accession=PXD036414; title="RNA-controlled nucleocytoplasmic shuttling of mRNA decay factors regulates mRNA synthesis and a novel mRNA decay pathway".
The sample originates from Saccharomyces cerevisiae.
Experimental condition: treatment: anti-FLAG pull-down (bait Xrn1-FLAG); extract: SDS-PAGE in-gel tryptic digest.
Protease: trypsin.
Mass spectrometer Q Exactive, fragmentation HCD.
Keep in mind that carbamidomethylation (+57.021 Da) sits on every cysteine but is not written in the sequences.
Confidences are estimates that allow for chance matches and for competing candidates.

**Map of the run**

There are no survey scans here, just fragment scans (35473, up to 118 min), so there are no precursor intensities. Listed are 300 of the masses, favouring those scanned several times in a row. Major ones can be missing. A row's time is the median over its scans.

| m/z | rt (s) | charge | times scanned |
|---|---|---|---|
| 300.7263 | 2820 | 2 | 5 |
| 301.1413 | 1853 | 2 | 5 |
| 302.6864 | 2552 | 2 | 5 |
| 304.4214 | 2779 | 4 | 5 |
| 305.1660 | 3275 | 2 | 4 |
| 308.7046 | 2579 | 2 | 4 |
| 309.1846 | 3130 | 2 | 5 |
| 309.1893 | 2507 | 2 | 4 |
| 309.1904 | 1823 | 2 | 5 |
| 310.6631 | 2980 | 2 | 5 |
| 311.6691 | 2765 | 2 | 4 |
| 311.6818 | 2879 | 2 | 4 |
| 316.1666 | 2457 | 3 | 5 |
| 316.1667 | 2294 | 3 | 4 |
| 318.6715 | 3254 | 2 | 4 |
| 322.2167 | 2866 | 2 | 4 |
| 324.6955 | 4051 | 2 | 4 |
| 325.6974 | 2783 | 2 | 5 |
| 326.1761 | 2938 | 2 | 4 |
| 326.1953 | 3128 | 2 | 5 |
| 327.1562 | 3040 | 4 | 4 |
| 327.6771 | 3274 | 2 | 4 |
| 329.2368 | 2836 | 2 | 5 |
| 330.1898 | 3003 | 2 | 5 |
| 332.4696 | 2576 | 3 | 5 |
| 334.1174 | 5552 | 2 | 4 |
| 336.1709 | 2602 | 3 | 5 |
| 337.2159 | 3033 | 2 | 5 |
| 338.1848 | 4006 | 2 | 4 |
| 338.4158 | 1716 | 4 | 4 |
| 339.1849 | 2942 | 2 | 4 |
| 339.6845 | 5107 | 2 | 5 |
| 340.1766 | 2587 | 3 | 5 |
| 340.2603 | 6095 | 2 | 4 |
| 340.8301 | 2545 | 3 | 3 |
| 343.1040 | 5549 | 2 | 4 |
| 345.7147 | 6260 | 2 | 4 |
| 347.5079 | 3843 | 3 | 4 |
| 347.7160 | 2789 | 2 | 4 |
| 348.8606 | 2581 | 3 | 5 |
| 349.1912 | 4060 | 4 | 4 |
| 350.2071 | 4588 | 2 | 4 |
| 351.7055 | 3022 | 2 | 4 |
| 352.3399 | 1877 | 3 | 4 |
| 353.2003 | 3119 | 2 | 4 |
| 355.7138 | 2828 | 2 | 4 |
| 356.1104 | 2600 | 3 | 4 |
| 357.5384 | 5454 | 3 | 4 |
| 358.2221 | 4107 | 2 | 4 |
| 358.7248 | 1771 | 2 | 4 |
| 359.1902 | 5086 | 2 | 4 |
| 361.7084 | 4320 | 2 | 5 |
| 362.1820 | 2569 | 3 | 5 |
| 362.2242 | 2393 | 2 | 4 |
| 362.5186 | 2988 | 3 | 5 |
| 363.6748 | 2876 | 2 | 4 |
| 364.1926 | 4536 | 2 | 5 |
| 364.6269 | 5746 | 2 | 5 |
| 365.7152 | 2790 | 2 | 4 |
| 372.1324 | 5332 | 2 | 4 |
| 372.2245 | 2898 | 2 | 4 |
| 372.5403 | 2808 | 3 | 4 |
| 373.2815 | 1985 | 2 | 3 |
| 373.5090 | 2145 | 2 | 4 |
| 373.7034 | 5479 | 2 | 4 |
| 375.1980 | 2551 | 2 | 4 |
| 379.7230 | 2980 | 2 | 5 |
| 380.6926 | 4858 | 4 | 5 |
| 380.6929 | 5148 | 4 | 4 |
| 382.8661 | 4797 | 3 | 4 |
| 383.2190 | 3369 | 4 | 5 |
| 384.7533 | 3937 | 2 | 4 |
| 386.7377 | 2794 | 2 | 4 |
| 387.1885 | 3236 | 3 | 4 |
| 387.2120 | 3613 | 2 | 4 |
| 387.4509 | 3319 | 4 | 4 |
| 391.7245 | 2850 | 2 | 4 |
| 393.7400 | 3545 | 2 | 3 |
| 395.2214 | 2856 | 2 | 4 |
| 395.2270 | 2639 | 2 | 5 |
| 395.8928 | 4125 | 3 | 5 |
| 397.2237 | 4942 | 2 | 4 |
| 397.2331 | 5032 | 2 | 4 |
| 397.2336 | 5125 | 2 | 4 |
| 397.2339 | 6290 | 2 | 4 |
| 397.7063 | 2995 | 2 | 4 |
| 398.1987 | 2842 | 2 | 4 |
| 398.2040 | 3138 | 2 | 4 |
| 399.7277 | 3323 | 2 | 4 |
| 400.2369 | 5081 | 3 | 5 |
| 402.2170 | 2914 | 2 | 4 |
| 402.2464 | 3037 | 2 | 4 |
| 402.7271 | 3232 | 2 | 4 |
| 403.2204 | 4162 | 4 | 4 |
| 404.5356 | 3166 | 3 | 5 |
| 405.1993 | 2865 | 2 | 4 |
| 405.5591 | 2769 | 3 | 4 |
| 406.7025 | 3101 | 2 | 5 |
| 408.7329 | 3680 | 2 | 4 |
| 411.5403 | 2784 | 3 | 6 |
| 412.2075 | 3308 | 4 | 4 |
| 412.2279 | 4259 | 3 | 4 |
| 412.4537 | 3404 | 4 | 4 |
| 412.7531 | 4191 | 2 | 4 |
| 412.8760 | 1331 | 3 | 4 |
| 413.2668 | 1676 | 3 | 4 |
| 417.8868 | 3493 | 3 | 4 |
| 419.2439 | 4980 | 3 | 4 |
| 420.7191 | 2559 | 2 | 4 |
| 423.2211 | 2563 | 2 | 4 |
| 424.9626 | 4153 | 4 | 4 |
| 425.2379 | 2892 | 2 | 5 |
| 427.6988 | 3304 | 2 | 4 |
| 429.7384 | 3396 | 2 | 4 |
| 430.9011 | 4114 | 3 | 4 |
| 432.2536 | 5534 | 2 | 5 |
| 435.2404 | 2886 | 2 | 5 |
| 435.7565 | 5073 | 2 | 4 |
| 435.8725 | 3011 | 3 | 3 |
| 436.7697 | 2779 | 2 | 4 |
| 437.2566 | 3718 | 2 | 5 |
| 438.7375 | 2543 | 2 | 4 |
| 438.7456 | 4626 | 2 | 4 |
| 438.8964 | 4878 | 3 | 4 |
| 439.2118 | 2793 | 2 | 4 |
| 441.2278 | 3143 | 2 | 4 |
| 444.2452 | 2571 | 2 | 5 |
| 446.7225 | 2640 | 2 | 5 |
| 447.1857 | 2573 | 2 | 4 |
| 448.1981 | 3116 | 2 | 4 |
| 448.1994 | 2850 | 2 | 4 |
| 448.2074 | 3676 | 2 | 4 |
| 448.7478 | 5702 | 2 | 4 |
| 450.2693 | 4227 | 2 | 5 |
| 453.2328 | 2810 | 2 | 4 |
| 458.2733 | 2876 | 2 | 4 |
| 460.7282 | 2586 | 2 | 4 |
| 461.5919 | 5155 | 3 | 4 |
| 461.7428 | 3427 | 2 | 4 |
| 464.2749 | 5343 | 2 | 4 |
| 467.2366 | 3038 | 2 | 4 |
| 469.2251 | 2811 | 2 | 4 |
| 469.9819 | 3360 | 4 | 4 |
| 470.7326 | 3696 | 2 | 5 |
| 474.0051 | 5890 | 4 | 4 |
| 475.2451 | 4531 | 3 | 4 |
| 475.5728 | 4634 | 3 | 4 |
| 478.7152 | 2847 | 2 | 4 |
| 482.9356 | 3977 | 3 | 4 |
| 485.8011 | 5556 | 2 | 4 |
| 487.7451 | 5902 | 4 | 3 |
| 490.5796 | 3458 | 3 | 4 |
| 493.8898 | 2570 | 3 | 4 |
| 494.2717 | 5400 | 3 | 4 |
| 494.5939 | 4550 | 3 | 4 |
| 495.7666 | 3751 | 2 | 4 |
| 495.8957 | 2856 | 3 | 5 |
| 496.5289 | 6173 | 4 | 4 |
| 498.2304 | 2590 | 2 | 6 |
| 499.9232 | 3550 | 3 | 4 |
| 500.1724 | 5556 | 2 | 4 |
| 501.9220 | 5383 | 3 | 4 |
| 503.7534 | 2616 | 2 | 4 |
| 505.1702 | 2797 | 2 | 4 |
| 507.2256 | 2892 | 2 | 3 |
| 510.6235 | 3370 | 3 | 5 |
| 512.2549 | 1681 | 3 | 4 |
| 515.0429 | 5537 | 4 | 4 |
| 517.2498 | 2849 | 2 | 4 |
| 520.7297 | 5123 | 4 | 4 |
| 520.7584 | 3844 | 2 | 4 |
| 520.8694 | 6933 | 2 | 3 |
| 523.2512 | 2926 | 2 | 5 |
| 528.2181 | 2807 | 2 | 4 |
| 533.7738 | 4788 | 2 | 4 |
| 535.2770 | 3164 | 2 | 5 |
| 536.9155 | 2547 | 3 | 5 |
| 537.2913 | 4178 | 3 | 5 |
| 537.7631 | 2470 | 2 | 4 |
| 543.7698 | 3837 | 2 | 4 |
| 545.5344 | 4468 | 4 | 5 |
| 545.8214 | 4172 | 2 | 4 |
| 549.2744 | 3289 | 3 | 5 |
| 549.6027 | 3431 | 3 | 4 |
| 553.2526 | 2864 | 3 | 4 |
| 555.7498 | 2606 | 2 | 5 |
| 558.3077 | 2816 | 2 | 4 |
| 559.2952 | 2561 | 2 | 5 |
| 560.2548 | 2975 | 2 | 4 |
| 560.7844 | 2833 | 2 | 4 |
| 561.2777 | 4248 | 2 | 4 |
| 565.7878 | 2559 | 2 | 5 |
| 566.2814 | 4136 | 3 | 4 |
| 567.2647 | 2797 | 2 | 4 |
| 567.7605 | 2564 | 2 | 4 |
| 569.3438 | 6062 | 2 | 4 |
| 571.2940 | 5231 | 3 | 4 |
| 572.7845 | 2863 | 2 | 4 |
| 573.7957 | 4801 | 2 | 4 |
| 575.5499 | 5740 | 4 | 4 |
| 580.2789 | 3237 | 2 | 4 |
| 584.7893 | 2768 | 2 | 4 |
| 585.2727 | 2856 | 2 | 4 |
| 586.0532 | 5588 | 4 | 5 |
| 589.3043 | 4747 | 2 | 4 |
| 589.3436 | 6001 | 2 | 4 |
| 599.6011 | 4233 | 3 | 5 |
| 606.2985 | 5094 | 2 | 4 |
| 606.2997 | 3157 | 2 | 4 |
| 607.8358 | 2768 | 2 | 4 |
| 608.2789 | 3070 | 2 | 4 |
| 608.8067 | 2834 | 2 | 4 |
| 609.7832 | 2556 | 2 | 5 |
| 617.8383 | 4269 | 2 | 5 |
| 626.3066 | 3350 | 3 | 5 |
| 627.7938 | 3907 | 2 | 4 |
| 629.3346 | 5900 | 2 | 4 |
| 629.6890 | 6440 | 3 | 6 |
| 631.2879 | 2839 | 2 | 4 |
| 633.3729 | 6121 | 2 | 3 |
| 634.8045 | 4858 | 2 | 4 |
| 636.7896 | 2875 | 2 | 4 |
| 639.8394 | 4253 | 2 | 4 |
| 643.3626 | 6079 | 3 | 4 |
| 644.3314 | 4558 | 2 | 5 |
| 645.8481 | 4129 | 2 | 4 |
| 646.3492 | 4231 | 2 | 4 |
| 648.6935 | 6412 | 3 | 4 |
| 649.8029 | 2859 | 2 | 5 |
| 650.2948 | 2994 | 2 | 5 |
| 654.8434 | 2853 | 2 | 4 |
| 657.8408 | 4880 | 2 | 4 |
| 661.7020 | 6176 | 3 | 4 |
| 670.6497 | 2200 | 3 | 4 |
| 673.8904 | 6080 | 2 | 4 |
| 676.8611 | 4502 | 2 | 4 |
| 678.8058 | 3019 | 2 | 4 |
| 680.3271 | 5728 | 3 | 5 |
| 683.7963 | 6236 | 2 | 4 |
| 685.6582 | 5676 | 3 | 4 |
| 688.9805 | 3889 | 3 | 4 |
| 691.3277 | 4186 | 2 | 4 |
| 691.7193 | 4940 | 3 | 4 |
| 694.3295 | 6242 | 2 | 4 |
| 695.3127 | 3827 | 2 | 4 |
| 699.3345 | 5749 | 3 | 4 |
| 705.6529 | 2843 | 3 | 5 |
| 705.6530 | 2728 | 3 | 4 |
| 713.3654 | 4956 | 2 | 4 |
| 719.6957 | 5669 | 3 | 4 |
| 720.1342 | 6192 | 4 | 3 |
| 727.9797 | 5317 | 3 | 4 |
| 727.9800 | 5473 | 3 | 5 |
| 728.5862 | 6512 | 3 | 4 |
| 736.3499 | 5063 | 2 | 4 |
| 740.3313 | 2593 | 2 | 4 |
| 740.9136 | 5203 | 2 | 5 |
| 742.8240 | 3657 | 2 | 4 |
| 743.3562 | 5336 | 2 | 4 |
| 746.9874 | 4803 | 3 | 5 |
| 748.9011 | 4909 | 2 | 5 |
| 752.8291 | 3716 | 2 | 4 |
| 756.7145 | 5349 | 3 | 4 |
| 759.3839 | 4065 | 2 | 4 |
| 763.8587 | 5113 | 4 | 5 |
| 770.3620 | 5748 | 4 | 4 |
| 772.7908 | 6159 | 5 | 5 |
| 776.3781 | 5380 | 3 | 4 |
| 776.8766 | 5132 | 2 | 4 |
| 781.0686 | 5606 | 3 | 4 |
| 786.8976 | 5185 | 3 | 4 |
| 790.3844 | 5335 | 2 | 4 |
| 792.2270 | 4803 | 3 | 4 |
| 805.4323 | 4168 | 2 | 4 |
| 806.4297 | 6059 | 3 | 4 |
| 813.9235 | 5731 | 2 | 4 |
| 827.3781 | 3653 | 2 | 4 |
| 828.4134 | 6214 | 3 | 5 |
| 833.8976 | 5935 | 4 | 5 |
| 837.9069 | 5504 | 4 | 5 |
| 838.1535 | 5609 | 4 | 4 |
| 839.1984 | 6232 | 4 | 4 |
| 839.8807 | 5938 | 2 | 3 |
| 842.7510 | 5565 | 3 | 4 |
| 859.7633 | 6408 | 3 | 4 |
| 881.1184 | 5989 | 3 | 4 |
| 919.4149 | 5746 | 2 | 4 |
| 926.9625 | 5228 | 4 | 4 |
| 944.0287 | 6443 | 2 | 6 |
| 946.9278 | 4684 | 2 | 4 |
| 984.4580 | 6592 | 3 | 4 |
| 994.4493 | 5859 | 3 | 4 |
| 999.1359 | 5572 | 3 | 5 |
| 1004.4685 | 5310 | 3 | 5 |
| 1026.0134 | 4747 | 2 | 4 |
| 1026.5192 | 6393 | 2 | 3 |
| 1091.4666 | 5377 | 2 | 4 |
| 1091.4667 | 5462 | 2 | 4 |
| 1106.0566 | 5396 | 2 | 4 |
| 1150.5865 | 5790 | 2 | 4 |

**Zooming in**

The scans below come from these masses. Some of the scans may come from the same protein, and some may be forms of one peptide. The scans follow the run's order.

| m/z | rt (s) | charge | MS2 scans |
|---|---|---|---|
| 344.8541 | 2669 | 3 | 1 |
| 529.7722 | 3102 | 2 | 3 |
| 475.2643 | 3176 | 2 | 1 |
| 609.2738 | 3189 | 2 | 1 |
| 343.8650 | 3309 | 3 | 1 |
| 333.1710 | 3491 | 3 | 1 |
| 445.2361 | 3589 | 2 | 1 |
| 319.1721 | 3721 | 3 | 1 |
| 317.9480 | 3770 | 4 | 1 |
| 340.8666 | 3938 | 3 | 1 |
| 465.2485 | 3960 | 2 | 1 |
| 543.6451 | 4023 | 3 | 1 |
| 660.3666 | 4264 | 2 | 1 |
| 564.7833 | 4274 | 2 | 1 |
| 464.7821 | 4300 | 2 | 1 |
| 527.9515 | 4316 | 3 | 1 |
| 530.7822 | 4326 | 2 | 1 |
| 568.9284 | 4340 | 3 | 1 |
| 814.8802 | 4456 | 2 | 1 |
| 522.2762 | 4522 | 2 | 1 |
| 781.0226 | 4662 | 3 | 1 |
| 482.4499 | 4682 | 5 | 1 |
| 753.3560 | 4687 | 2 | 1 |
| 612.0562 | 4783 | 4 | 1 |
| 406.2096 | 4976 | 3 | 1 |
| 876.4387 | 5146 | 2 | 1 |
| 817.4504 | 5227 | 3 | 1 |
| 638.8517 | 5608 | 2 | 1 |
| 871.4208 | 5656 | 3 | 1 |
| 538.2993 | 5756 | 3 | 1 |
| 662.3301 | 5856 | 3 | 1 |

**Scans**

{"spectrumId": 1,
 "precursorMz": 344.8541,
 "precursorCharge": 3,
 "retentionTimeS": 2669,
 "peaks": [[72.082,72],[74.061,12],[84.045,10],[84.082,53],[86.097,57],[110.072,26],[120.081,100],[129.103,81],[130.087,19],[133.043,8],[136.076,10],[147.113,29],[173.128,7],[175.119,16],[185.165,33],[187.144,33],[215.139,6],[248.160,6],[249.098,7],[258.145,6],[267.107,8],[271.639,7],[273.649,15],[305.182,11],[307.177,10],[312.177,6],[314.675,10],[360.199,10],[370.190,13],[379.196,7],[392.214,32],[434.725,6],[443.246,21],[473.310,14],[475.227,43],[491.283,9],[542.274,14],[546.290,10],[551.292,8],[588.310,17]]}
Ions assigned:
| m/z | ion |
|---|---|
| 147.113 | y1 |
| 74.061 | y1²⁺ |
| 248.160 | y2 |
| 305.182 | y3 |
| 392.214 | y4 |
| 491.283 | y5 |
| 314.675 | y6²⁺ |
| 379.196 | y7²⁺ |
| 443.246 | y8²⁺ |
| 542.274 | b4 |
| 271.639 | b4²⁺ |
| 129.103 | y1-H2O |
| 130.087 | y1-NH3 |
| 370.190 | y7-H2O²⁺ |
| 434.725 | b8-H2O²⁺ |
| 249.098 | int EH-H2O |
| 258.145 | int KE |
| 267.107 | int EH |
| 72.082 | immonium V |
| 84.045 | immonium E-H2O |
| 84.082 | immonium K-NH3 |
| 110.072 | immonium H |
| 120.081 | immonium F |
Rank 1: FKEHVSGTK
Confidence: 99%
Source protein: Eukaryotic translation initiation factor 3 subunit A (RPG1, P38249)

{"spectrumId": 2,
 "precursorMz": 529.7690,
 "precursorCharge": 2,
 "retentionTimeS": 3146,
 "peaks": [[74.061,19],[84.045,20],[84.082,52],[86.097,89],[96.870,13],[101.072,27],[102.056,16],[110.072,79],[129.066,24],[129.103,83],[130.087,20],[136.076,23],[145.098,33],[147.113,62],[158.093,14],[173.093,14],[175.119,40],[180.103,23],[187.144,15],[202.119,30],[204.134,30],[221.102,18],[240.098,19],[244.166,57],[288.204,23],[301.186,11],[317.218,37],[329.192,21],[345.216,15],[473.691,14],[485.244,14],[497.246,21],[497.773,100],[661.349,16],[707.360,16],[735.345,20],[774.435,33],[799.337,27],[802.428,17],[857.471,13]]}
Ions assigned:
| m/z | ion |
|---|---|
| 147.113 | y1 |
| 317.218 | y3 |
| 661.349 | y6 |
| 774.435 | y7 |
| 799.337 | b7 |
| 129.103 | y1-H2O |
| 130.087 | y1-NH3 |
| 857.471 | y8-CH4SO |
| 221.102 | b2-CH4SO |
| 735.345 | b7-CH4SO |
| 497.773 | precursor-CH4SO²⁺ |
| 84.045 | immonium E-H2O |
| 84.082 | immonium K-NH3 |
| 86.097 | immonium L/I |
| 101.072 | immonium Q |
| 102.056 | immonium E |
| 110.072 | immonium H |
Rank 1: HM(+15.99)ISQEGIK
Confidence: 99%
Source protein: SWI/SNF chromatin-remodeling complex subunit SWI1 (SWI1, P09547)

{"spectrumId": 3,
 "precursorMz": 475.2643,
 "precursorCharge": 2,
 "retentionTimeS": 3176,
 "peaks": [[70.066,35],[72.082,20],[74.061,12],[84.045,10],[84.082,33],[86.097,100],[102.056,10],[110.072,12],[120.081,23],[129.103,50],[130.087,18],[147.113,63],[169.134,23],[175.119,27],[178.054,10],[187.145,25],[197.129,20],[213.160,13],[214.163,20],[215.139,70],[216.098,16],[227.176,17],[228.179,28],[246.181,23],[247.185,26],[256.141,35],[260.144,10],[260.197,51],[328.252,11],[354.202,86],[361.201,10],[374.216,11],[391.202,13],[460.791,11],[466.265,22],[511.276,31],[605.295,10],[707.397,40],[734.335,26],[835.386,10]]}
Ions assigned:
| m/z | ion |
|---|---|
| 175.119 | y1 |
| 374.216 | y3 |
| 511.276 | y4 |
| 256.141 | y4²⁺ |
| 707.397 | y6 |
| 354.202 | y6²⁺ |
| 102.056 | a1 |
| 215.139 | a2 |
| 466.265 | precursor-H2O²⁺ |
| 169.134 | int PV-CO |
| 197.129 | int PV |
| 70.066 | immonium P |
| 72.082 | immonium V |
| 84.045 | immonium E-H2O |
| 86.097 | immonium L/I |
| 110.072 | immonium H |
Rank 1: ELPVHAQR
Confidence: 90%
Source protein: Pre-mRNA-splicing factor ATP-dependent RNA helicase PRP43 (PRP43, P53131)

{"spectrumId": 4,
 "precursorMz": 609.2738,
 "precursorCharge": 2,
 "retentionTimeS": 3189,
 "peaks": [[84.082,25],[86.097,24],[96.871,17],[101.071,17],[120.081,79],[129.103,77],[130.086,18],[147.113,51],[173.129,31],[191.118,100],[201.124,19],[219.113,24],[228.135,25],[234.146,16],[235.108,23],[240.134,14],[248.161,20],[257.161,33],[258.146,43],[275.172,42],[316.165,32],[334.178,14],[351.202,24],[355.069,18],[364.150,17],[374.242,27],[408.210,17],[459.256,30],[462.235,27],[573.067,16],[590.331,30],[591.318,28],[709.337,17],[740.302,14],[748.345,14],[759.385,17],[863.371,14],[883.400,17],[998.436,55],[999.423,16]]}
Ions assigned: none
Rank 1: none found

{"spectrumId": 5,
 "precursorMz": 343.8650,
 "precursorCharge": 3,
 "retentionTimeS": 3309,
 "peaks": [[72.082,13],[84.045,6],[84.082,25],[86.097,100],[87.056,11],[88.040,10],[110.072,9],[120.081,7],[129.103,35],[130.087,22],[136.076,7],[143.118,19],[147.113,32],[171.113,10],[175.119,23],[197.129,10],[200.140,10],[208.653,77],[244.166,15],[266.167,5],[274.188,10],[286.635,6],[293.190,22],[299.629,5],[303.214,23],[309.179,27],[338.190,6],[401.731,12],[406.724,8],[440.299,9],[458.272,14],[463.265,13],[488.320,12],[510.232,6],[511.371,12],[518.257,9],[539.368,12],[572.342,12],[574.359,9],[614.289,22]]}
Ions assigned:
| m/z | ion |
|---|---|
| 175.119 | y1 |
| 303.214 | y2 |
| 208.653 | y3²⁺ |
| 266.167 | y4²⁺ |
| 401.731 | y6²⁺ |
| 458.272 | y7²⁺ |
| 614.289 | b5 |
| 87.056 | a1 |
| 200.140 | a2 |
| 338.190 | precursor-NH3³⁺ |
| 84.082 | immonium K-NH3 |
| 86.097 | immonium L/I |
| 88.040 | immonium D |
Rank 1: NIRDDLKR
Confidence: 99%
Source protein: Tricalbin-3 (TCB3, Q03640)

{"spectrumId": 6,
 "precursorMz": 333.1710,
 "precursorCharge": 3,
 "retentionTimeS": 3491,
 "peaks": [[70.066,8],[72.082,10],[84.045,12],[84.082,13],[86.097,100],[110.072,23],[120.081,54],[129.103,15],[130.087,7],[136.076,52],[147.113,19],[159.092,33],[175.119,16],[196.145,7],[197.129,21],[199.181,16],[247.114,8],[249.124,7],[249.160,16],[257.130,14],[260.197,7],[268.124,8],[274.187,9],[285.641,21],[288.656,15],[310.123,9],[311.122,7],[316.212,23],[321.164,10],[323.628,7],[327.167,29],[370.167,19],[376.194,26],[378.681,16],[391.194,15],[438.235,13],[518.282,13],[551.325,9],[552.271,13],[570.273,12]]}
Ions assigned:
| m/z | ion |
|---|---|
| 175.119 | y1 |
| 376.194 | y3 |
| 257.130 | y4²⁺ |
| 570.273 | y5 |
| 285.641 | y5²⁺ |
| 378.681 | y6²⁺ |
| 370.167 | y6-NH3²⁺ |
| 327.167 | precursor-H2O³⁺ |
| 84.045 | immonium Q-NH3 |
| 86.097 | immonium L/I |
| 110.072 | immonium H |
| 159.092 | immonium W |
Rank 1: QLWGHSNR
Confidence: 99%
Source protein: U3 small nucleolar RNA-associated protein 21 (UTP21, Q06078)

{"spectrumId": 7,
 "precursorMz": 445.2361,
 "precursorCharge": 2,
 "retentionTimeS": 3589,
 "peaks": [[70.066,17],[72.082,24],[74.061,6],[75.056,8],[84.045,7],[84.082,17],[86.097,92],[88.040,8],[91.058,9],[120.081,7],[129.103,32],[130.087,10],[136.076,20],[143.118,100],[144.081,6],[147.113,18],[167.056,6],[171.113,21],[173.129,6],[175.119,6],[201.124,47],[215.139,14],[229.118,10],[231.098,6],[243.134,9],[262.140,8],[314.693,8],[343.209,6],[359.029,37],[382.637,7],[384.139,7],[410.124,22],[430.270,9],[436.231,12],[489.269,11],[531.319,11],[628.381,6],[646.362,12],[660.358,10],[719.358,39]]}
Ions assigned:
| m/z | ion |
|---|---|
| 147.113 | y1 |
| 262.140 | y2 |
| 489.269 | y4 |
| 719.358 | y6 |
| 171.113 | b2 |
| 129.103 | y1-H2O |
| 130.087 | y1-NH3 |
| 143.118 | a2 |
| 436.231 | precursor-H2O²⁺ |
| 201.124 | int LD-CO |
| 215.139 | int IT |
| 229.118 | int LD |
| 231.098 | int TE |
| 74.061 | immonium T |
| 84.045 | immonium E-H2O |
| 84.082 | immonium K-NH3 |
| 86.097 | immonium L/I |
| 88.040 | immonium D |
Rank 1: GITENLDK
Confidence: 98%
Source protein: Dihydroxyacetone kinase 1 (DAK1, P54838)

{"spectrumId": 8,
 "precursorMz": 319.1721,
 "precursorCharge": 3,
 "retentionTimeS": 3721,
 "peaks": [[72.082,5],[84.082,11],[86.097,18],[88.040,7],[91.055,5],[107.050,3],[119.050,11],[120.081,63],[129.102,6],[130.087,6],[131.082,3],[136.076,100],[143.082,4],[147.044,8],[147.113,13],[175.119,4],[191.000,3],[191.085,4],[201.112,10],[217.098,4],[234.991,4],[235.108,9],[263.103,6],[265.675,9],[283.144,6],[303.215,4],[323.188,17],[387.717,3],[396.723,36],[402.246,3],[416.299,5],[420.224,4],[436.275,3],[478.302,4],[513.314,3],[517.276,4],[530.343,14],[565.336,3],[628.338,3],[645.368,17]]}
Ions assigned:
| m/z | ion |
|---|---|
| 147.113 | y1 |
| 303.215 | y2 |
| 416.299 | y3 |
| 530.343 | y4 |
| 265.675 | y4²⁺ |
| 645.368 | y5 |
| 323.188 | y5²⁺ |
| 396.723 | y6²⁺ |
| 129.102 | y1-H2O |
| 130.087 | y1-NH3 |
| 513.314 | y4-NH3 |
| 628.338 | y5-NH3 |
| 387.717 | y6-H2O²⁺ |
| 283.144 | a2 |
| 235.108 | int FD-CO |
| 263.103 | int FD |
| 84.082 | immonium K-NH3 |
| 86.097 | immonium L/I |
| 88.040 | immonium D |
| 120.081 | immonium F |
| 136.076 | immonium Y |
Rank 1: YFDNIRK
Confidence: 99%
Source protein: Pre-mRNA-splicing factor ATP-dependent RNA helicase PRP43 (PRP43, P53131)

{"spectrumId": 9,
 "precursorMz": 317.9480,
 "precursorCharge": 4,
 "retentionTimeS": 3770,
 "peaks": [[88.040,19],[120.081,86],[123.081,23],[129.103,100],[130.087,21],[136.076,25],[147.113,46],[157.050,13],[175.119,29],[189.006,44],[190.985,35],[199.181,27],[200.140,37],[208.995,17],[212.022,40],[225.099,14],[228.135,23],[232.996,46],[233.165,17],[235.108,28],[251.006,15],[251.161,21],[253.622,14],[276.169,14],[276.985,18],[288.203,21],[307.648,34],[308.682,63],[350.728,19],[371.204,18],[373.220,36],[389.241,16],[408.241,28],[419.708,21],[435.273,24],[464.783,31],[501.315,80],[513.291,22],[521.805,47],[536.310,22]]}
Ions assigned:
| m/z | ion |
|---|---|
| 147.113 | y1 |
| 501.315 | y4 |
| 251.161 | y4²⁺ |
| 350.728 | y6²⁺ |
| 408.241 | y7²⁺ |
| 464.783 | y8²⁺ |
| 521.805 | y9²⁺ |
| 129.103 | y1-H2O |
| 130.087 | y1-NH3 |
| 513.291 | y9-NH3²⁺ |
| 199.181 | a2 |
| 88.040 | immonium D |
Rank 1: LLNLDAKPTRK
Confidence: 99%
Source protein: Eukaryotic translation initiation factor 3 subunit A (RPG1, P38249)

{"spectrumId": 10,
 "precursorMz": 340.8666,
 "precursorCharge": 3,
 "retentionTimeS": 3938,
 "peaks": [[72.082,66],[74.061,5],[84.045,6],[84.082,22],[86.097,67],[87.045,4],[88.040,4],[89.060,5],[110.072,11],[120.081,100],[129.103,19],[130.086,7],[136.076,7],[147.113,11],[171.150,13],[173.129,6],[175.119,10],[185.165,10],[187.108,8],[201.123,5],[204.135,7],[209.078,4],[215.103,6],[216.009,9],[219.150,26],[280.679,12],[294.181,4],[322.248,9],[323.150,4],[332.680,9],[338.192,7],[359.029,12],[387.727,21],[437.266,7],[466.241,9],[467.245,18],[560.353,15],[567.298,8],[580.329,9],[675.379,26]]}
Ions assigned:
| m/z | ion |
|---|---|
| 147.113 | y1 |
| 74.061 | y1²⁺ |
| 560.353 | y5 |
| 280.679 | y5²⁺ |
| 675.379 | y6 |
| 338.192 | y6²⁺ |
| 387.727 | y7²⁺ |
| 437.266 | y8²⁺ |
| 129.103 | y1-H2O |
| 130.086 | y1-NH3 |
| 219.150 | a2 |
| 187.108 | int VD-CO |
| 215.103 | int VD |
| 72.082 | immonium V |
| 84.082 | immonium K-NH3 |
| 86.097 | immonium L/I |
| 88.040 | immonium D |
| 120.081 | immonium F |
Rank 1: FVVDSGLRK
Confidence: 99%
Source protein: Probable ATP-dependent RNA helicase DHR2 (DHR2, P36009)

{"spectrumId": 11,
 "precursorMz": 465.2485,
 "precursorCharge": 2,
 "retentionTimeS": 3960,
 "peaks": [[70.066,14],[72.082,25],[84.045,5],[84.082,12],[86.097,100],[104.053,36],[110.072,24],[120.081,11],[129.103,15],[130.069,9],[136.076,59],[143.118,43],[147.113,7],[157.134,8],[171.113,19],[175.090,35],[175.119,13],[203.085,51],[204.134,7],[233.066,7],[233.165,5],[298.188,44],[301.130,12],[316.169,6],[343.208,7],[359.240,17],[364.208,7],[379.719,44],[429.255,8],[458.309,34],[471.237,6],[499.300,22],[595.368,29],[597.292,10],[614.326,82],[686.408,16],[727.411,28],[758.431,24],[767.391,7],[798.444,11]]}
Ions assigned:
| m/z | ion |
|---|---|
| 147.113 | y1 |
| 727.411 | y6 |
| 364.208 | y6²⁺ |
| 798.444 | y7 |
| 203.085 | b2 |
| 129.103 | y1-H2O |
| 175.090 | a2 |
| 70.066 | immonium P |
| 84.045 | immonium E-H2O |
| 84.082 | immonium K-NH3 |
| 104.053 | immonium M |
Rank 1: MATPREPK
Confidence: 30%
Source protein: Nonhistone chromosomal protein (NHP6A, A6ZWU2), if the peptide is right

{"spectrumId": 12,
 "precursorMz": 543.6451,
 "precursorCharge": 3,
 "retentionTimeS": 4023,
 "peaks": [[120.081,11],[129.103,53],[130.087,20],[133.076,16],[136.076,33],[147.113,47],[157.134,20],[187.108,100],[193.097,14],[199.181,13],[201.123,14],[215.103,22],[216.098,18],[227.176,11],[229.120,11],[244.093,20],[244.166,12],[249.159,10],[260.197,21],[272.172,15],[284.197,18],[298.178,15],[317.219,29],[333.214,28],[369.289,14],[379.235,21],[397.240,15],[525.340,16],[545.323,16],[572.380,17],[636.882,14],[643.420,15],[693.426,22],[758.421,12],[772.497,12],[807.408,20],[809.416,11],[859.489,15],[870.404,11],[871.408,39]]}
Ions assigned:
| m/z | ion |
|---|---|
| 147.113 | y1 |
| 260.197 | y2 |
| 572.380 | y5 |
| 772.497 | y7 |
| 636.882 | y11²⁺ |
| 693.426 | y12²⁺ |
| 244.093 | b2 |
| 129.103 | y1-H2O |
| 130.087 | y1-NH3 |
| 216.098 | a2 |
Rank 1: NEIKDKETVNVVLK
Confidence: 90%
Source protein: Heat shock protein 104 (HSP104, P31539)

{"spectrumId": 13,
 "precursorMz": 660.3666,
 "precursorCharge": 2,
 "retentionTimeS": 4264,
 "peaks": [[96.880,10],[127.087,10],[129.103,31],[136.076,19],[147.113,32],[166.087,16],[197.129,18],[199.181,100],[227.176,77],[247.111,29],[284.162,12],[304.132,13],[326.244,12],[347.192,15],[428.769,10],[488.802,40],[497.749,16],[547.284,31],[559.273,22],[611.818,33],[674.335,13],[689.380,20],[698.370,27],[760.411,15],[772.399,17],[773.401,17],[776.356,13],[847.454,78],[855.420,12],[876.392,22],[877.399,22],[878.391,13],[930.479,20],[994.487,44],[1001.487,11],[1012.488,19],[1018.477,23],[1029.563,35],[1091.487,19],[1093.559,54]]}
Ions assigned:
| m/z | ion |
|---|---|
| 147.113 | y1 |
| 347.192 | y3 |
| 689.380 | y6 |
| 760.411 | y7 |
| 847.454 | y8 |
| 994.487 | y9 |
| 497.749 | y9²⁺ |
| 1093.559 | y10 |
| 547.284 | y10²⁺ |
| 227.176 | b2 |
| 326.244 | b3 |
| 129.103 | y1-H2O |
| 1029.563 | y10-CH4SO |
| 199.181 | a2 |
| 247.111 | int VM(+15.99) |
Rank 1: IIVM(+15.99)SATLQAEK
Confidence: 99%
Source protein: Probable ATP-dependent RNA helicase DHR2 (DHR2, P36009)

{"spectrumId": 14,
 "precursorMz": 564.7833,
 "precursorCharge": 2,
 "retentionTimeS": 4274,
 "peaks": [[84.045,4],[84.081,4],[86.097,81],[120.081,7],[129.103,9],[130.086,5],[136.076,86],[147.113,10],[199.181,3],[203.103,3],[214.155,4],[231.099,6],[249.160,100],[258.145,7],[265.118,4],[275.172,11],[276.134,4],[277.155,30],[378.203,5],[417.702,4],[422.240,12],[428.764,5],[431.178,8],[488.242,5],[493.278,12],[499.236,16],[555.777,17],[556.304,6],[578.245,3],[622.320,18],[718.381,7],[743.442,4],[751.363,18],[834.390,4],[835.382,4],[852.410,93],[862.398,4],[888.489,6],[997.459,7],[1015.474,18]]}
Ions assigned:
| m/z | ion |
|---|---|
| 147.113 | y1 |
| 275.172 | y2 |
| 422.240 | y3 |
| 493.278 | y4 |
| 622.320 | y5 |
| 751.363 | y6 |
| 852.410 | y7 |
| 1015.474 | y8 |
| 277.155 | b2 |
| 378.203 | b3 |
| 129.103 | y1-H2O |
| 130.086 | y1-NH3 |
| 258.145 | y2-NH3 |
| 835.382 | y7-NH3 |
| 417.702 | y7-H2O²⁺ |
| 997.459 | y8-H2O |
| 499.236 | y8-H2O²⁺ |
| 249.160 | a2 |
| 555.777 | precursor-H2O²⁺ |
| 203.103 | int TE-CO |
| 231.099 | int TE |
| 265.118 | int YT |
| 276.134 | int FQ |
| 431.178 | int TEEA |
| 84.045 | immonium E-H2O |
| 84.081 | immonium K-NH3 |
| 86.097 | immonium L/I |
| 120.081 | immonium F |
| 136.076 | immonium Y |
Rank 1: LYTEEAFQK
Confidence: 99%
Source protein: Pre-mRNA-splicing factor ATP-dependent RNA helicase PRP43 (PRP43, P53131)

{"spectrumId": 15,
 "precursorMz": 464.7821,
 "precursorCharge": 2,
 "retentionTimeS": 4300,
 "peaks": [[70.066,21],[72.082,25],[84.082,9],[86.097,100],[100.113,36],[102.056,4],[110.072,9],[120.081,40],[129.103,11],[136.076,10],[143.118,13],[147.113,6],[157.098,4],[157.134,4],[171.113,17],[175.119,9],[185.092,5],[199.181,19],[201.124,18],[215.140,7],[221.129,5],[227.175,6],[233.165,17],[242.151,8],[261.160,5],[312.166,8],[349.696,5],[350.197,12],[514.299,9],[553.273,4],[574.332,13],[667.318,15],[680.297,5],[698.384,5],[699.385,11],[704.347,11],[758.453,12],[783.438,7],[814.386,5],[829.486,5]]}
Ions assigned:
| m/z | ion |
|---|---|
| 175.119 | y1 |
| 574.332 | y5 |
| 758.453 | y7 |
| 829.486 | y8 |
| 171.113 | b2 |
| 242.151 | b3 |
| 143.118 | a2 |
| 72.082 | immonium V |
| 86.097 | immonium L/I |
Rank 1: VAAINLATR
Confidence: 99%
Source protein: Probable ATP-dependent RNA helicase DHR2 (DHR2, P36009)

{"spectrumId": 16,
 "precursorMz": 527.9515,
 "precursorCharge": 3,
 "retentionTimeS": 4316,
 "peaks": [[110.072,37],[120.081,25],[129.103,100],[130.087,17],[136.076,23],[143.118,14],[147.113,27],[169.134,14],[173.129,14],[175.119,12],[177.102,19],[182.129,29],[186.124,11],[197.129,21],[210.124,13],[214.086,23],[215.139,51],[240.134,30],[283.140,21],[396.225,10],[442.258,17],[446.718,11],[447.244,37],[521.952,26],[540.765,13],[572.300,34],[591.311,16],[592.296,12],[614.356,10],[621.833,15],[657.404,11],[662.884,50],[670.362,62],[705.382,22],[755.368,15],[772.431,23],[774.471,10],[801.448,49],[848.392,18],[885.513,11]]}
Ions assigned:
| m/z | ion |
|---|---|
| 147.113 | y1 |
| 572.300 | y9²⁺ |
| 621.833 | y10²⁺ |
| 670.362 | y11²⁺ |
| 447.244 | y11³⁺ |
| 129.103 | y1-H2O |
| 130.087 | y1-NH3 |
| 215.139 | a2 |
| 521.952 | precursor-H2O³⁺ |
| 110.072 | immonium H |
| 120.081 | immonium F |
Rank 1: ELPVHAQRDEFLK
Confidence: 90%
Source protein: Pre-mRNA-splicing factor ATP-dependent RNA helicase PRP43 (PRP43, P53131)

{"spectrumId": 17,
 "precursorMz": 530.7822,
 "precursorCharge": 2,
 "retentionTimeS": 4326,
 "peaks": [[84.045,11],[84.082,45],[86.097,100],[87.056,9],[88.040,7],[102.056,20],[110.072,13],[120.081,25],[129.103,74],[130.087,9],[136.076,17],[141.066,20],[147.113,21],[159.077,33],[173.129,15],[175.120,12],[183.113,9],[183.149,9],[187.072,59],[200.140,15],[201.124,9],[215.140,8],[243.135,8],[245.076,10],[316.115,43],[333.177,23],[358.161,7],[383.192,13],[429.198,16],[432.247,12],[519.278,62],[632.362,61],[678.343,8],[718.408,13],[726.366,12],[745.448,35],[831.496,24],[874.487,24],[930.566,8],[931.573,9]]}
Ions assigned:
| m/z | ion |
|---|---|
| 147.113 | y1 |
| 333.177 | y3 |
| 432.247 | y4 |
| 519.278 | y5 |
| 632.362 | y6 |
| 745.448 | y7 |
| 874.487 | y8 |
| 187.072 | b2 |
| 316.115 | b3 |
| 429.198 | b4 |
| 129.103 | y1-H2O |
| 130.087 | y1-NH3 |
| 159.077 | a2 |
| 173.129 | int IS-CO |
| 183.113 | int IS-H2O |
| 201.124 | int IS |
| 215.140 | int EL-CO |
| 243.135 | int EL |
| 245.076 | int DE |
| 358.161 | int DEL |
| 84.045 | immonium E-H2O |
| 84.082 | immonium K-NH3 |
| 86.097 | immonium L/I |
| 88.040 | immonium D |
| 102.056 | immonium E |
Rank 1: ADELISVGEK
Confidence: 99%
Source protein: Eukaryotic translation initiation factor 3 subunit A (RPG1, P38249)

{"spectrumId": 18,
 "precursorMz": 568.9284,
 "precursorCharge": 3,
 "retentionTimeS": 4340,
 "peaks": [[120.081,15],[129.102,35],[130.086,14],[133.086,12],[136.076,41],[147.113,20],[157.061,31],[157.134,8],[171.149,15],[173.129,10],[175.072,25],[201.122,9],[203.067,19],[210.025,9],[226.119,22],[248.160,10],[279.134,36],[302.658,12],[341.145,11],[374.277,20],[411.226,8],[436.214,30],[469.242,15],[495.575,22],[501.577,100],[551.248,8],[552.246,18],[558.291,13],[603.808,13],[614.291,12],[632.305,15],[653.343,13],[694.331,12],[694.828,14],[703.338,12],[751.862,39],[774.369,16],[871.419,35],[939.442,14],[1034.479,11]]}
Ions assigned:
| m/z | ion |
|---|---|
| 147.113 | y1 |
| 248.160 | y2 |
| 411.226 | y3 |
| 558.291 | y4 |
| 774.369 | y6 |
| 871.419 | y7 |
| 436.214 | y7²⁺ |
| 1034.479 | y8 |
| 703.338 | y11²⁺ |
| 751.862 | y12²⁺ |
| 501.577 | y12³⁺ |
| 203.067 | b2 |
| 129.102 | y1-H2O |
| 130.086 | y1-NH3 |
| 694.331 | y11-H2O²⁺ |
| 694.828 | y11-NH3²⁺ |
| 175.072 | a2 |
| 226.119 | int PQ |
| 341.145 | int DPQ |
| 469.242 | int PQDK |
| 632.305 | int PQDKY |
| 120.081 | immonium F |
| 136.076 | immonium Y |
Rank 1: SDPQDKYPSEFYTK
Confidence: 99%
Source protein: U3 small nucleolar RNA-associated protein 21 (UTP21, Q06078)

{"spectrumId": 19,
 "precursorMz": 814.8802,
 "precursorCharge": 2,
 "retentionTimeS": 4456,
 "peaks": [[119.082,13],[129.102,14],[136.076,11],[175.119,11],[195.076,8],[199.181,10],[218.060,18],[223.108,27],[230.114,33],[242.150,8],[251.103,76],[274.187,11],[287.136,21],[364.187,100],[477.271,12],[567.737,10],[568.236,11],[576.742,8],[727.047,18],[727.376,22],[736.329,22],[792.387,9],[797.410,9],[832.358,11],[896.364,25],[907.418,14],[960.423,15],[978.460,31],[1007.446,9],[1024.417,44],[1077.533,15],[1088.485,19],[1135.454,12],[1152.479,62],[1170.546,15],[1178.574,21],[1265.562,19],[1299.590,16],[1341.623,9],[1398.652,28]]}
Ions assigned:
| m/z | ion |
|---|---|
| 175.119 | y1 |
| 274.187 | y2 |
| 736.329 | y6 |
| 896.364 | y7 |
| 1024.417 | y8 |
| 1152.479 | y9 |
| 576.742 | y9²⁺ |
| 1265.562 | y10 |
| 251.103 | b2 |
| 364.187 | b3 |
| 477.271 | b4 |
| 832.358 | y7-CH4SO |
| 960.423 | y8-CH4SO |
| 1088.485 | y9-CH4SO |
| 1135.454 | y9-NH3 |
| 567.737 | y9-H2O²⁺ |
| 223.108 | a2 |
| 218.060 | int CG |
| 242.150 | int IQ |
| 136.076 | immonium Y |
| 568.236 | y9-H2O²⁺ isotope |
Rank 1: SYLIQQCGM(+15.99)EEVR
Confidence: 90%
Source protein: Transposon Ty1-LR4 Gag-Pol polyprotein (TY1B-LR4, P0C2I7) (or a close relative)

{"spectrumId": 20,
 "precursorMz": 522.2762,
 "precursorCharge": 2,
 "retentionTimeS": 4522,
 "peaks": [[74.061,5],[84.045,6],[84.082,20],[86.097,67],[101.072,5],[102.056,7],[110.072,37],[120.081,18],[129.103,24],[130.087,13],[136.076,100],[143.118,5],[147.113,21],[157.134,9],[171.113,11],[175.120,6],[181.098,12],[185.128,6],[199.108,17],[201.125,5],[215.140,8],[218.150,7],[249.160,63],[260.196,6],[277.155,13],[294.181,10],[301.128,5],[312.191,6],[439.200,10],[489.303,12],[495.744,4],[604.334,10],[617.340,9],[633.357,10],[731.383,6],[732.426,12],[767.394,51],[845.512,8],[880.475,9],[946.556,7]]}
Ions assigned:
| m/z | ion |
|---|---|
| 147.113 | y1 |
| 260.196 | y2 |
| 489.303 | y4 |
| 604.334 | y5 |
| 767.394 | y6 |
| 880.475 | y7 |
| 277.155 | b2 |
| 129.103 | y1-H2O |
| 130.087 | y1-NH3 |
| 249.160 | a2 |
| 74.061 | immonium T |
| 84.045 | immonium Q-NH3 |
| 84.082 | immonium K-NH3 |
| 86.097 | immonium L/I |
| 101.072 | immonium Q |
| 136.076 | immonium Y |
Rank 1: YLYDTQLK
Confidence: 98%
Source protein: Actin-related protein 7 (ARP7, Q12406)

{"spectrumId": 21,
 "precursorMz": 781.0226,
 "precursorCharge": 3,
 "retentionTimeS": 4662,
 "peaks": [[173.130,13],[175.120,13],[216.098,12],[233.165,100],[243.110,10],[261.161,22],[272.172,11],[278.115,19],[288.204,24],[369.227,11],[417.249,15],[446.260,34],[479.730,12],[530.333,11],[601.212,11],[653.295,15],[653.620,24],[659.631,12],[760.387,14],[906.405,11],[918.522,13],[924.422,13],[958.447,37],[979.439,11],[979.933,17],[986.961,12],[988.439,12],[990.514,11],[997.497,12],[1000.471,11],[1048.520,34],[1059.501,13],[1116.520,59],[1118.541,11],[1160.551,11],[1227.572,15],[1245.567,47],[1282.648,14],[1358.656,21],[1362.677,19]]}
Ions assigned: none
Rank 1: not identified

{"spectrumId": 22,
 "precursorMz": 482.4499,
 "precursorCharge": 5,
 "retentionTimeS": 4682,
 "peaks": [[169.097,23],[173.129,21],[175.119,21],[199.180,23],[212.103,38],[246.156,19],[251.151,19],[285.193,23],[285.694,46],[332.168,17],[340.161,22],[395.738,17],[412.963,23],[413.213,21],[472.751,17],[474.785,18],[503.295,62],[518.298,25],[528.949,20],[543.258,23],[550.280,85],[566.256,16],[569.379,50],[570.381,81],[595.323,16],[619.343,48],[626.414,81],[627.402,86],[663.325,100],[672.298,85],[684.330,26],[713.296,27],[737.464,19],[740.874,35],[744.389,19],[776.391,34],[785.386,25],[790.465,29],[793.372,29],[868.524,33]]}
Ions assigned:
| m/z | ion |
|---|---|
| 175.119 | y1 |
| 684.330 | y11²⁺ |
| 740.874 | y12²⁺ |
| 776.391 | y13²⁺ |
| 550.280 | y14³⁺ |
| 543.258 | y4-H2O |
| 744.389 | y13-CH4SO²⁺ |
| 595.323 | b6-H2O |
| 199.180 | a2 |
Rank 1: LLNASNFPAITVHGHM(+15.99)KQEER
Confidence: 90%
Source protein: ATP-dependent RNA helicase SUB2 (SUB2, Q07478)
Probable second peptide in the scan: HDVVDM(+15.99)ITGIGGSK (3+, m/z 482.24): y6 518.298, b5 566.256, y7 619.343, b6 713.296

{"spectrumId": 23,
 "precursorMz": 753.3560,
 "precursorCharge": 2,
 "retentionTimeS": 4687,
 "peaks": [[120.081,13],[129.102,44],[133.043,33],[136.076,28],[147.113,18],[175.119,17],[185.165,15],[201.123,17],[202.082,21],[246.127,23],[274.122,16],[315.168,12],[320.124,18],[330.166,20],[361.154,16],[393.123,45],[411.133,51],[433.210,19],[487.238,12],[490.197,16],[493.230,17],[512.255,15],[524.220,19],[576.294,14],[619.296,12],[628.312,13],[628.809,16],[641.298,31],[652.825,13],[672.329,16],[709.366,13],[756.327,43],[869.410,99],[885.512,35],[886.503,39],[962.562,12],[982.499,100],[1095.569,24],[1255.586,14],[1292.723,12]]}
Ions assigned:
| m/z | ion |
|---|---|
| 175.119 | y1 |
| 512.255 | y4 |
| 641.298 | y5 |
| 756.327 | y6 |
| 869.410 | y7 |
| 982.499 | y8 |
| 1095.569 | y9 |
| 1255.586 | y10 |
| 628.312 | y10²⁺ |
| 411.133 | b3 |
| 524.220 | b4 |
| 393.123 | b3-H2O |
| 619.296 | b5-H2O |
| 246.127 | int CI-CO |
| 274.122 | int CI |
| 361.154 | int SCI |
| 133.043 | immonium C(cam) |
| 136.076 | immonium Y |
| 628.809 | y10²⁺ isotope |
Rank 1: YSCIILDEAHER
Confidence: 99%
Source protein: Pre-mRNA-splicing factor ATP-dependent RNA helicase PRP43 (PRP43, P53131)

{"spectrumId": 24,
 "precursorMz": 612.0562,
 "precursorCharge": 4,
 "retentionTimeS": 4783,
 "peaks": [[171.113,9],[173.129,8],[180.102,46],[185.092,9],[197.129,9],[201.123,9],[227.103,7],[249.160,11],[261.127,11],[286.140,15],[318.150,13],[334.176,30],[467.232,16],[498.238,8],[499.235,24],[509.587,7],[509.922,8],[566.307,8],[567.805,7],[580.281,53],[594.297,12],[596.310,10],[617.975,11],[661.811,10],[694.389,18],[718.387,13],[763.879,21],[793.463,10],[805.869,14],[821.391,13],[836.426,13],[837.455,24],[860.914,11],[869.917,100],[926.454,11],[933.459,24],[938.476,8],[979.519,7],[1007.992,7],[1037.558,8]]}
Ions assigned:
| m/z | ion |
|---|---|
| 718.387 | y6 |
| 938.476 | y8 |
| 763.879 | y14²⁺ |
| 509.587 | y14³⁺ |
| 821.391 | y15²⁺ |
| 869.917 | y16²⁺ |
| 580.281 | y16³⁺ |
| 926.454 | y17²⁺ |
| 617.975 | y17³⁺ |
| 1007.992 | y18²⁺ |
| 261.127 | b2 |
| 318.150 | b3 |
| 594.297 | b5 |
| 860.914 | y16-H2O²⁺ |
| 197.129 | b2-CH4SO |
| 171.113 | int GL |
| 173.129 | int LS-CO |
| 201.123 | int LS |
| 334.176 | int GLY |
| 509.922 | y14³⁺ isotope |
Rank 1: LM(+15.99)GLYLPDGGHLSHGYATENRK
Confidence: 90%
Source protein: Serine hydroxymethyltransferase, cytosolic (SHM2, P37291)

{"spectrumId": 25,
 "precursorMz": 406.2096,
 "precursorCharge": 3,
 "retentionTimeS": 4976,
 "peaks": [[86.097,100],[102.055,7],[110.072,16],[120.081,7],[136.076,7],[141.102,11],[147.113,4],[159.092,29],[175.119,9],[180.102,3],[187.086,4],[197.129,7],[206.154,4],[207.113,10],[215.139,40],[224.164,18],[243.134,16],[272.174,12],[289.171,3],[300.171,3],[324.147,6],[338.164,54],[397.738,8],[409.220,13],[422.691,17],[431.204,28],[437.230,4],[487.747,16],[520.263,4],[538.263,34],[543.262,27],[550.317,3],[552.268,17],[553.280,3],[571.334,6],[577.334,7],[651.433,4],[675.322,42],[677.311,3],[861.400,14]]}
Ions assigned:
| m/z | ion |
|---|---|
| 175.119 | y1 |
| 409.220 | y3 |
| 538.263 | y4 |
| 675.322 | y5 |
| 338.164 | y5²⁺ |
| 861.400 | y6 |
| 431.204 | y6²⁺ |
| 487.747 | y7²⁺ |
| 552.268 | y8²⁺ |
| 243.134 | b2 |
| 422.691 | y6-NH3²⁺ |
| 543.262 | y8-H2O²⁺ |
| 215.139 | a2 |
| 272.174 | int LW-CO |
| 300.171 | int LW |
| 324.147 | int WH |
| 437.230 | int LWH |
| 86.097 | immonium L/I |
| 102.055 | immonium E |
| 110.072 | immonium H |
| 136.076 | immonium Y |
| 159.092 | immonium W |
Rank 1: LELWHEAYR
Confidence: 99%
Source protein: Eukaryotic translation initiation factor 3 subunit A (RPG1, P38249)

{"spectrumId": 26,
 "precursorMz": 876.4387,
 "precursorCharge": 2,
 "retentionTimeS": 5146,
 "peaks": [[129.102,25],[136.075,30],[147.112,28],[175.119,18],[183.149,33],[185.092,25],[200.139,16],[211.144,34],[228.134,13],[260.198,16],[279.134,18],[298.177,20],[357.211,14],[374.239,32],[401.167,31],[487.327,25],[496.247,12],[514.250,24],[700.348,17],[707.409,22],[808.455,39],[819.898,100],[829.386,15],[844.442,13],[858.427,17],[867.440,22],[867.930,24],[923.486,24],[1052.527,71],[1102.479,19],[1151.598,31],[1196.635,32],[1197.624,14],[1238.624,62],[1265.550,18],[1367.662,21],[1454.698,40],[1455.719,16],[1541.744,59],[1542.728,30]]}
Ions assigned:
| m/z | ion |
|---|---|
| 147.112 | y1 |
| 260.198 | y2 |
| 374.239 | y3 |
| 487.327 | y4 |
| 707.409 | y6 |
| 808.455 | y7 |
| 923.486 | y8 |
| 1052.527 | y9 |
| 1151.598 | y10 |
| 1238.624 | y11 |
| 1367.662 | y12 |
| 1454.698 | y13 |
| 1541.744 | y14 |
| 819.898 | y15²⁺ |
| 211.144 | b2 |
| 298.177 | b3 |
| 514.250 | b5 |
| 700.348 | b7 |
| 829.386 | b8 |
| 1102.479 | b11 |
| 1265.550 | b12 |
| 129.102 | y1-H2O |
| 357.211 | y3-NH3 |
| 496.247 | b5-H2O |
| 183.149 | a2 |
| 867.440 | precursor-H2O²⁺ |
| 867.930 | precursor-NH3²⁺ |
| 185.092 | int PS |
| 200.139 | int LN-CO |
| 228.134 | int LN |
| 401.167 | int PSSE |
| 136.075 | immonium Y |
Rank 1: LPSSESVEDTGYLNIK
Confidence: 99%
Source protein: Tricalbin-3 (TCB3, Q03640)

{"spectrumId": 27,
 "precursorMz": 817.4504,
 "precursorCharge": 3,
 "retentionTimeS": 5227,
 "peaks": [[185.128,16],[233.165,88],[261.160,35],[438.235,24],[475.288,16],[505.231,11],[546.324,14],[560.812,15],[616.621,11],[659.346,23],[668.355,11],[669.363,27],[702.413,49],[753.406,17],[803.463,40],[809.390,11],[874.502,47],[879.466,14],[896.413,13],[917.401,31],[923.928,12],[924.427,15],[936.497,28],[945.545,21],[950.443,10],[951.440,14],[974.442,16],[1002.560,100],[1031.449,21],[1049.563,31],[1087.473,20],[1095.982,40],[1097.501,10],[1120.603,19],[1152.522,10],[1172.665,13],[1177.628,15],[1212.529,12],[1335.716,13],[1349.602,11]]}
Ions assigned:
| m/z | ion |
|---|---|
| 475.288 | y5 |
| 546.324 | y6 |
| 702.413 | y8 |
| 803.463 | y9 |
| 874.502 | y10 |
| 945.545 | y11 |
| 1002.560 | y12 |
| 1172.665 | y14 |
| 185.128 | b2 |
| 879.466 | b10 |
| 936.497 | b11 |
| 1049.563 | b12 |
| 1120.603 | b13 |
| 560.812 | b13²⁺ |
| 1177.628 | b14 |
| 1335.716 | b16 |
| 668.355 | b16²⁺ |
| 753.406 | b18²⁺ |
| 659.346 | b16-H2O²⁺ |
Rank 1: IASGAAHATVGIAGTGIGAATGVATGGLK
Confidence: 99%
Source protein: Tricalbin-3 (TCB3, Q03640)

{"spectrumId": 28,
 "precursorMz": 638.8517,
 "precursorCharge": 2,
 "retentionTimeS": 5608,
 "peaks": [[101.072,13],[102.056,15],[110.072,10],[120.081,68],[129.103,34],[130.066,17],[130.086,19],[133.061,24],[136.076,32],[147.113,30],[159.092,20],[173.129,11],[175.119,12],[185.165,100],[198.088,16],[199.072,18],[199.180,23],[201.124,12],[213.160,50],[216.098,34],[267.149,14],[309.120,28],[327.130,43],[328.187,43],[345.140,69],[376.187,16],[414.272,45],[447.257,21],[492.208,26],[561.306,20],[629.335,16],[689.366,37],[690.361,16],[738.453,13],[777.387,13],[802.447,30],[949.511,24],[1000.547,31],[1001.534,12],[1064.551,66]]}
Ions assigned:
| m/z | ion |
|---|---|
| 147.113 | y1 |
| 414.272 | y4 |
| 561.306 | y5 |
| 689.366 | y6 |
| 802.447 | y7 |
| 949.511 | y8 |
| 1064.551 | y9 |
| 213.160 | b2 |
| 328.187 | b3 |
| 129.103 | y1-H2O |
| 130.086 | y1-NH3 |
| 738.453 | y7-CH4SO |
| 1000.547 | y9-CH4SO |
| 185.165 | a2 |
| 376.187 | int LDF |
| 101.072 | immonium Q |
| 120.081 | immonium F |
Rank 1: VLDFLQM(+15.99)PAVK
Confidence: 99%
Source protein: ATP-dependent rRNA helicase SPB4 (SPB4, P25808)

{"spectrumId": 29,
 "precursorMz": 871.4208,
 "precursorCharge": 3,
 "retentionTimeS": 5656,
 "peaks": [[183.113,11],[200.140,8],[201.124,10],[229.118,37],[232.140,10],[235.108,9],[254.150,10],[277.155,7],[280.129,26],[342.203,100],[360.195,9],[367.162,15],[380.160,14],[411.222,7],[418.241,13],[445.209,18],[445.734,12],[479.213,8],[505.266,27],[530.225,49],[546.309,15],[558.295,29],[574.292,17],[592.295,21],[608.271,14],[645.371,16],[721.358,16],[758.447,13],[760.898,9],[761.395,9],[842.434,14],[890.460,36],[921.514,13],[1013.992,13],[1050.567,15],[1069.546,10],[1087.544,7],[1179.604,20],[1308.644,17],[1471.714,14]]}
Ions assigned:
| m/z | ion |
|---|---|
| 890.460 | y7 |
| 445.734 | y7²⁺ |
| 760.898 | y13²⁺ |
| 842.434 | y14²⁺ |
| 761.395 | y13²⁺ isotope |
Rank 1: EEGCGPLSVYPLYGSLPPHQQQR
Confidence: 60%
Source protein: Pre-mRNA-splicing factor ATP-dependent RNA helicase PRP43 (PRP43, P53131), if the peptide is right

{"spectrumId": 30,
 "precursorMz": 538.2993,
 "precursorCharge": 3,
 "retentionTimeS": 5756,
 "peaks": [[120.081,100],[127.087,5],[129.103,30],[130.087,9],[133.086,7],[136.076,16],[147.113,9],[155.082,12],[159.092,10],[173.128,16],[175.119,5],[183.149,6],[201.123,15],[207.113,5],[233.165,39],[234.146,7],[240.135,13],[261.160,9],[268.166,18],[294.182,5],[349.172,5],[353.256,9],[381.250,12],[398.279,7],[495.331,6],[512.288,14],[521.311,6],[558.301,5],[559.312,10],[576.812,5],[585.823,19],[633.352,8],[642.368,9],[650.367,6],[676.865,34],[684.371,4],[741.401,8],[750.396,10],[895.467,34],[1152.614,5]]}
Ions assigned:
| m/z | ion |
|---|---|
| 147.113 | y1 |
| 294.182 | y2 |
| 684.371 | y5 |
| 895.467 | y7 |
| 512.288 | y8²⁺ |
| 1152.614 | y9 |
| 576.812 | y9²⁺ |
| 633.352 | y10²⁺ |
| 676.865 | y11²⁺ |
| 750.396 | y12²⁺ |
| 261.160 | b2 |
| 129.103 | y1-H2O |
| 130.087 | y1-NH3 |
| 741.401 | y12-H2O²⁺ |
| 233.165 | a2 |
| 173.128 | int SL-CO |
| 201.123 | int SL |
| 120.081 | immonium F |
| 136.076 | immonium Y |
Rank 1: LFSLEKPNLNYFK
Confidence: 99%
Source protein: SWI/SNF chromatin-remodeling complex subunit SWI1 (SWI1, P09547)

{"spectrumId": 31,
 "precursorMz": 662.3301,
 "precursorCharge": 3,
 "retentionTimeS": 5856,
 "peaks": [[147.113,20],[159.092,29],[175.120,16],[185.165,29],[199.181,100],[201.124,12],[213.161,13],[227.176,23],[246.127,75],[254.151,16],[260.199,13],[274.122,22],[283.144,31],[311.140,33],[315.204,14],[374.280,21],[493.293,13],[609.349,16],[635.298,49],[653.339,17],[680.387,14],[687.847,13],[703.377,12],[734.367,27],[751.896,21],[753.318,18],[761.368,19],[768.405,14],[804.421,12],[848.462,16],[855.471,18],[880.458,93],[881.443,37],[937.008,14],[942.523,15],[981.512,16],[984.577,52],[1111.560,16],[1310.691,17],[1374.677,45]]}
Ions assigned:
| m/z | ion |
|---|---|
| 147.113 | y1 |
| 635.298 | y7 |
| 734.367 | y8 |
| 881.443 | y9 |
| 1111.560 | y11 |
| 761.368 | b6 |
Rank 1: LYQNNQIMVFVGETGSGK
Confidence: 90%
Source protein: Pre-mRNA-splicing factor ATP-dependent RNA helicase PRP43 (PRP43, P53131)

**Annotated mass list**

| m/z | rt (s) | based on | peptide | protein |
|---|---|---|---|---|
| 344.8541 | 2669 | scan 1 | FKEHVSGTK | RPG1 |
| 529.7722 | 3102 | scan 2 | HM(+15.99)ISQEGIK | SWI1 |
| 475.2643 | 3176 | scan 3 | ELPVHAQR | PRP43 |
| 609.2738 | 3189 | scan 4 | unknown | - |
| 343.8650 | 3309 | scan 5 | NIRDDLKR | TCB3 |
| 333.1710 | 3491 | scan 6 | QLWGHSNR | UTP21 |
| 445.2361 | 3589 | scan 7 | GITENLDK | DAK1 |
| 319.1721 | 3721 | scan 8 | YFDNIRK | PRP43 |
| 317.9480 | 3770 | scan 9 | LLNLDAKPTRK | RPG1 |
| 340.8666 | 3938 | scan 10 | FVVDSGLRK | DHR2 |
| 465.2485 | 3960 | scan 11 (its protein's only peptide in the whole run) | MATPREPK (only a guess) | NHP6A, if the peptide is right (rests on one peptide) |
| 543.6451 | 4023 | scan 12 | NEIKDKETVNVVLK | HSP104 |
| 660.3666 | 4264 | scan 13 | IIVM(+15.99)SATLQAEK | DHR2 |
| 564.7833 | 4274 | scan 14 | LYTEEAFQK | PRP43 |
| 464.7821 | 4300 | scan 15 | VAAINLATR | DHR2 |
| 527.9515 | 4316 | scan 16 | ELPVHAQRDEFLK | PRP43 |
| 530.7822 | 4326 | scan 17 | ADELISVGEK | RPG1 |
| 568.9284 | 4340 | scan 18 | SDPQDKYPSEFYTK | UTP21 |
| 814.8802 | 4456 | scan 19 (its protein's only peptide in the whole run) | SYLIQQCGM(+15.99)EEVR | TY1B-LR4 (or a close relative) (rests on one peptide) |
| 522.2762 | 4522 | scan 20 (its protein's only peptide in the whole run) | YLYDTQLK | ARP7 (rests on one peptide) |
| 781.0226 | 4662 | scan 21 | unknown | - |
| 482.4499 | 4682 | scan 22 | LLNASNFPAITVHGHM(+15.99)KQEER | SUB2 |
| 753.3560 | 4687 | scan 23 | YSCIILDEAHER | PRP43 |
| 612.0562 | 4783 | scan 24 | LM(+15.99)GLYLPDGGHLSHGYATENRK | SHM2 |
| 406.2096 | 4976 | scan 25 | LELWHEAYR | RPG1 |
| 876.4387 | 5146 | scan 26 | LPSSESVEDTGYLNIK | TCB3 |
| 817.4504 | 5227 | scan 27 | IASGAAHATVGIAGTGIGAATGVATGGLK | TCB3 |
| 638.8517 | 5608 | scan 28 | VLDFLQM(+15.99)PAVK | SPB4 |
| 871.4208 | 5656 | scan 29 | EEGCGPLSVYPLYGSLPPHQQQR (uncertain) | PRP43, if the peptide is right |
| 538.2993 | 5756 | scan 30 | LFSLEKPNLNYFK | SWI1 |
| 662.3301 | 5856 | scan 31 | LYQNNQIMVFVGETGSGK | PRP43 |

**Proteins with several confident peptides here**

- Scans 1, 9, 17 and 25: 4 peptides of Eukaryotic translation initiation factor 3 subunit A (RPG1, P38249). These scans cover residues 15-24, 250-258, 354-364 and 788-796 of its 964 residues.
- Scans 2 and 30: 2 peptides of SWI/SNF chromatin-remodeling complex subunit SWI1 (SWI1, P09547). These scans cover residues 491-499 and 1046-1058 of its 1314 residues.
- Scans 3, 8, 14, 16, 23 and 31: 6 peptides of Pre-mRNA-splicing factor ATP-dependent RNA helicase PRP43 (PRP43, P53131). These scans cover residues 92-122, 209-220, 439-447 and 644-650 of its 767 residues. Scan 29 may belong here too.
- Scans 5, 26 and 27: 3 peptides of Tricalbin-3 (TCB3, Q03640). These scans cover residues 255-262, 1124-1139 and 1271-1299 of its 1545 residues.
- Scans 6 and 18: 2 peptides of U3 small nucleolar RNA-associated protein 21 (UTP21, Q06078). These scans cover residues 143-156 and 580-587 of its 939 residues.
- Scans 10, 13 and 15: 3 peptides of Probable ATP-dependent RNA helicase DHR2 (DHR2, P36009). These scans cover residues 139-147, 232-243 and 374-382 of its 735 residues.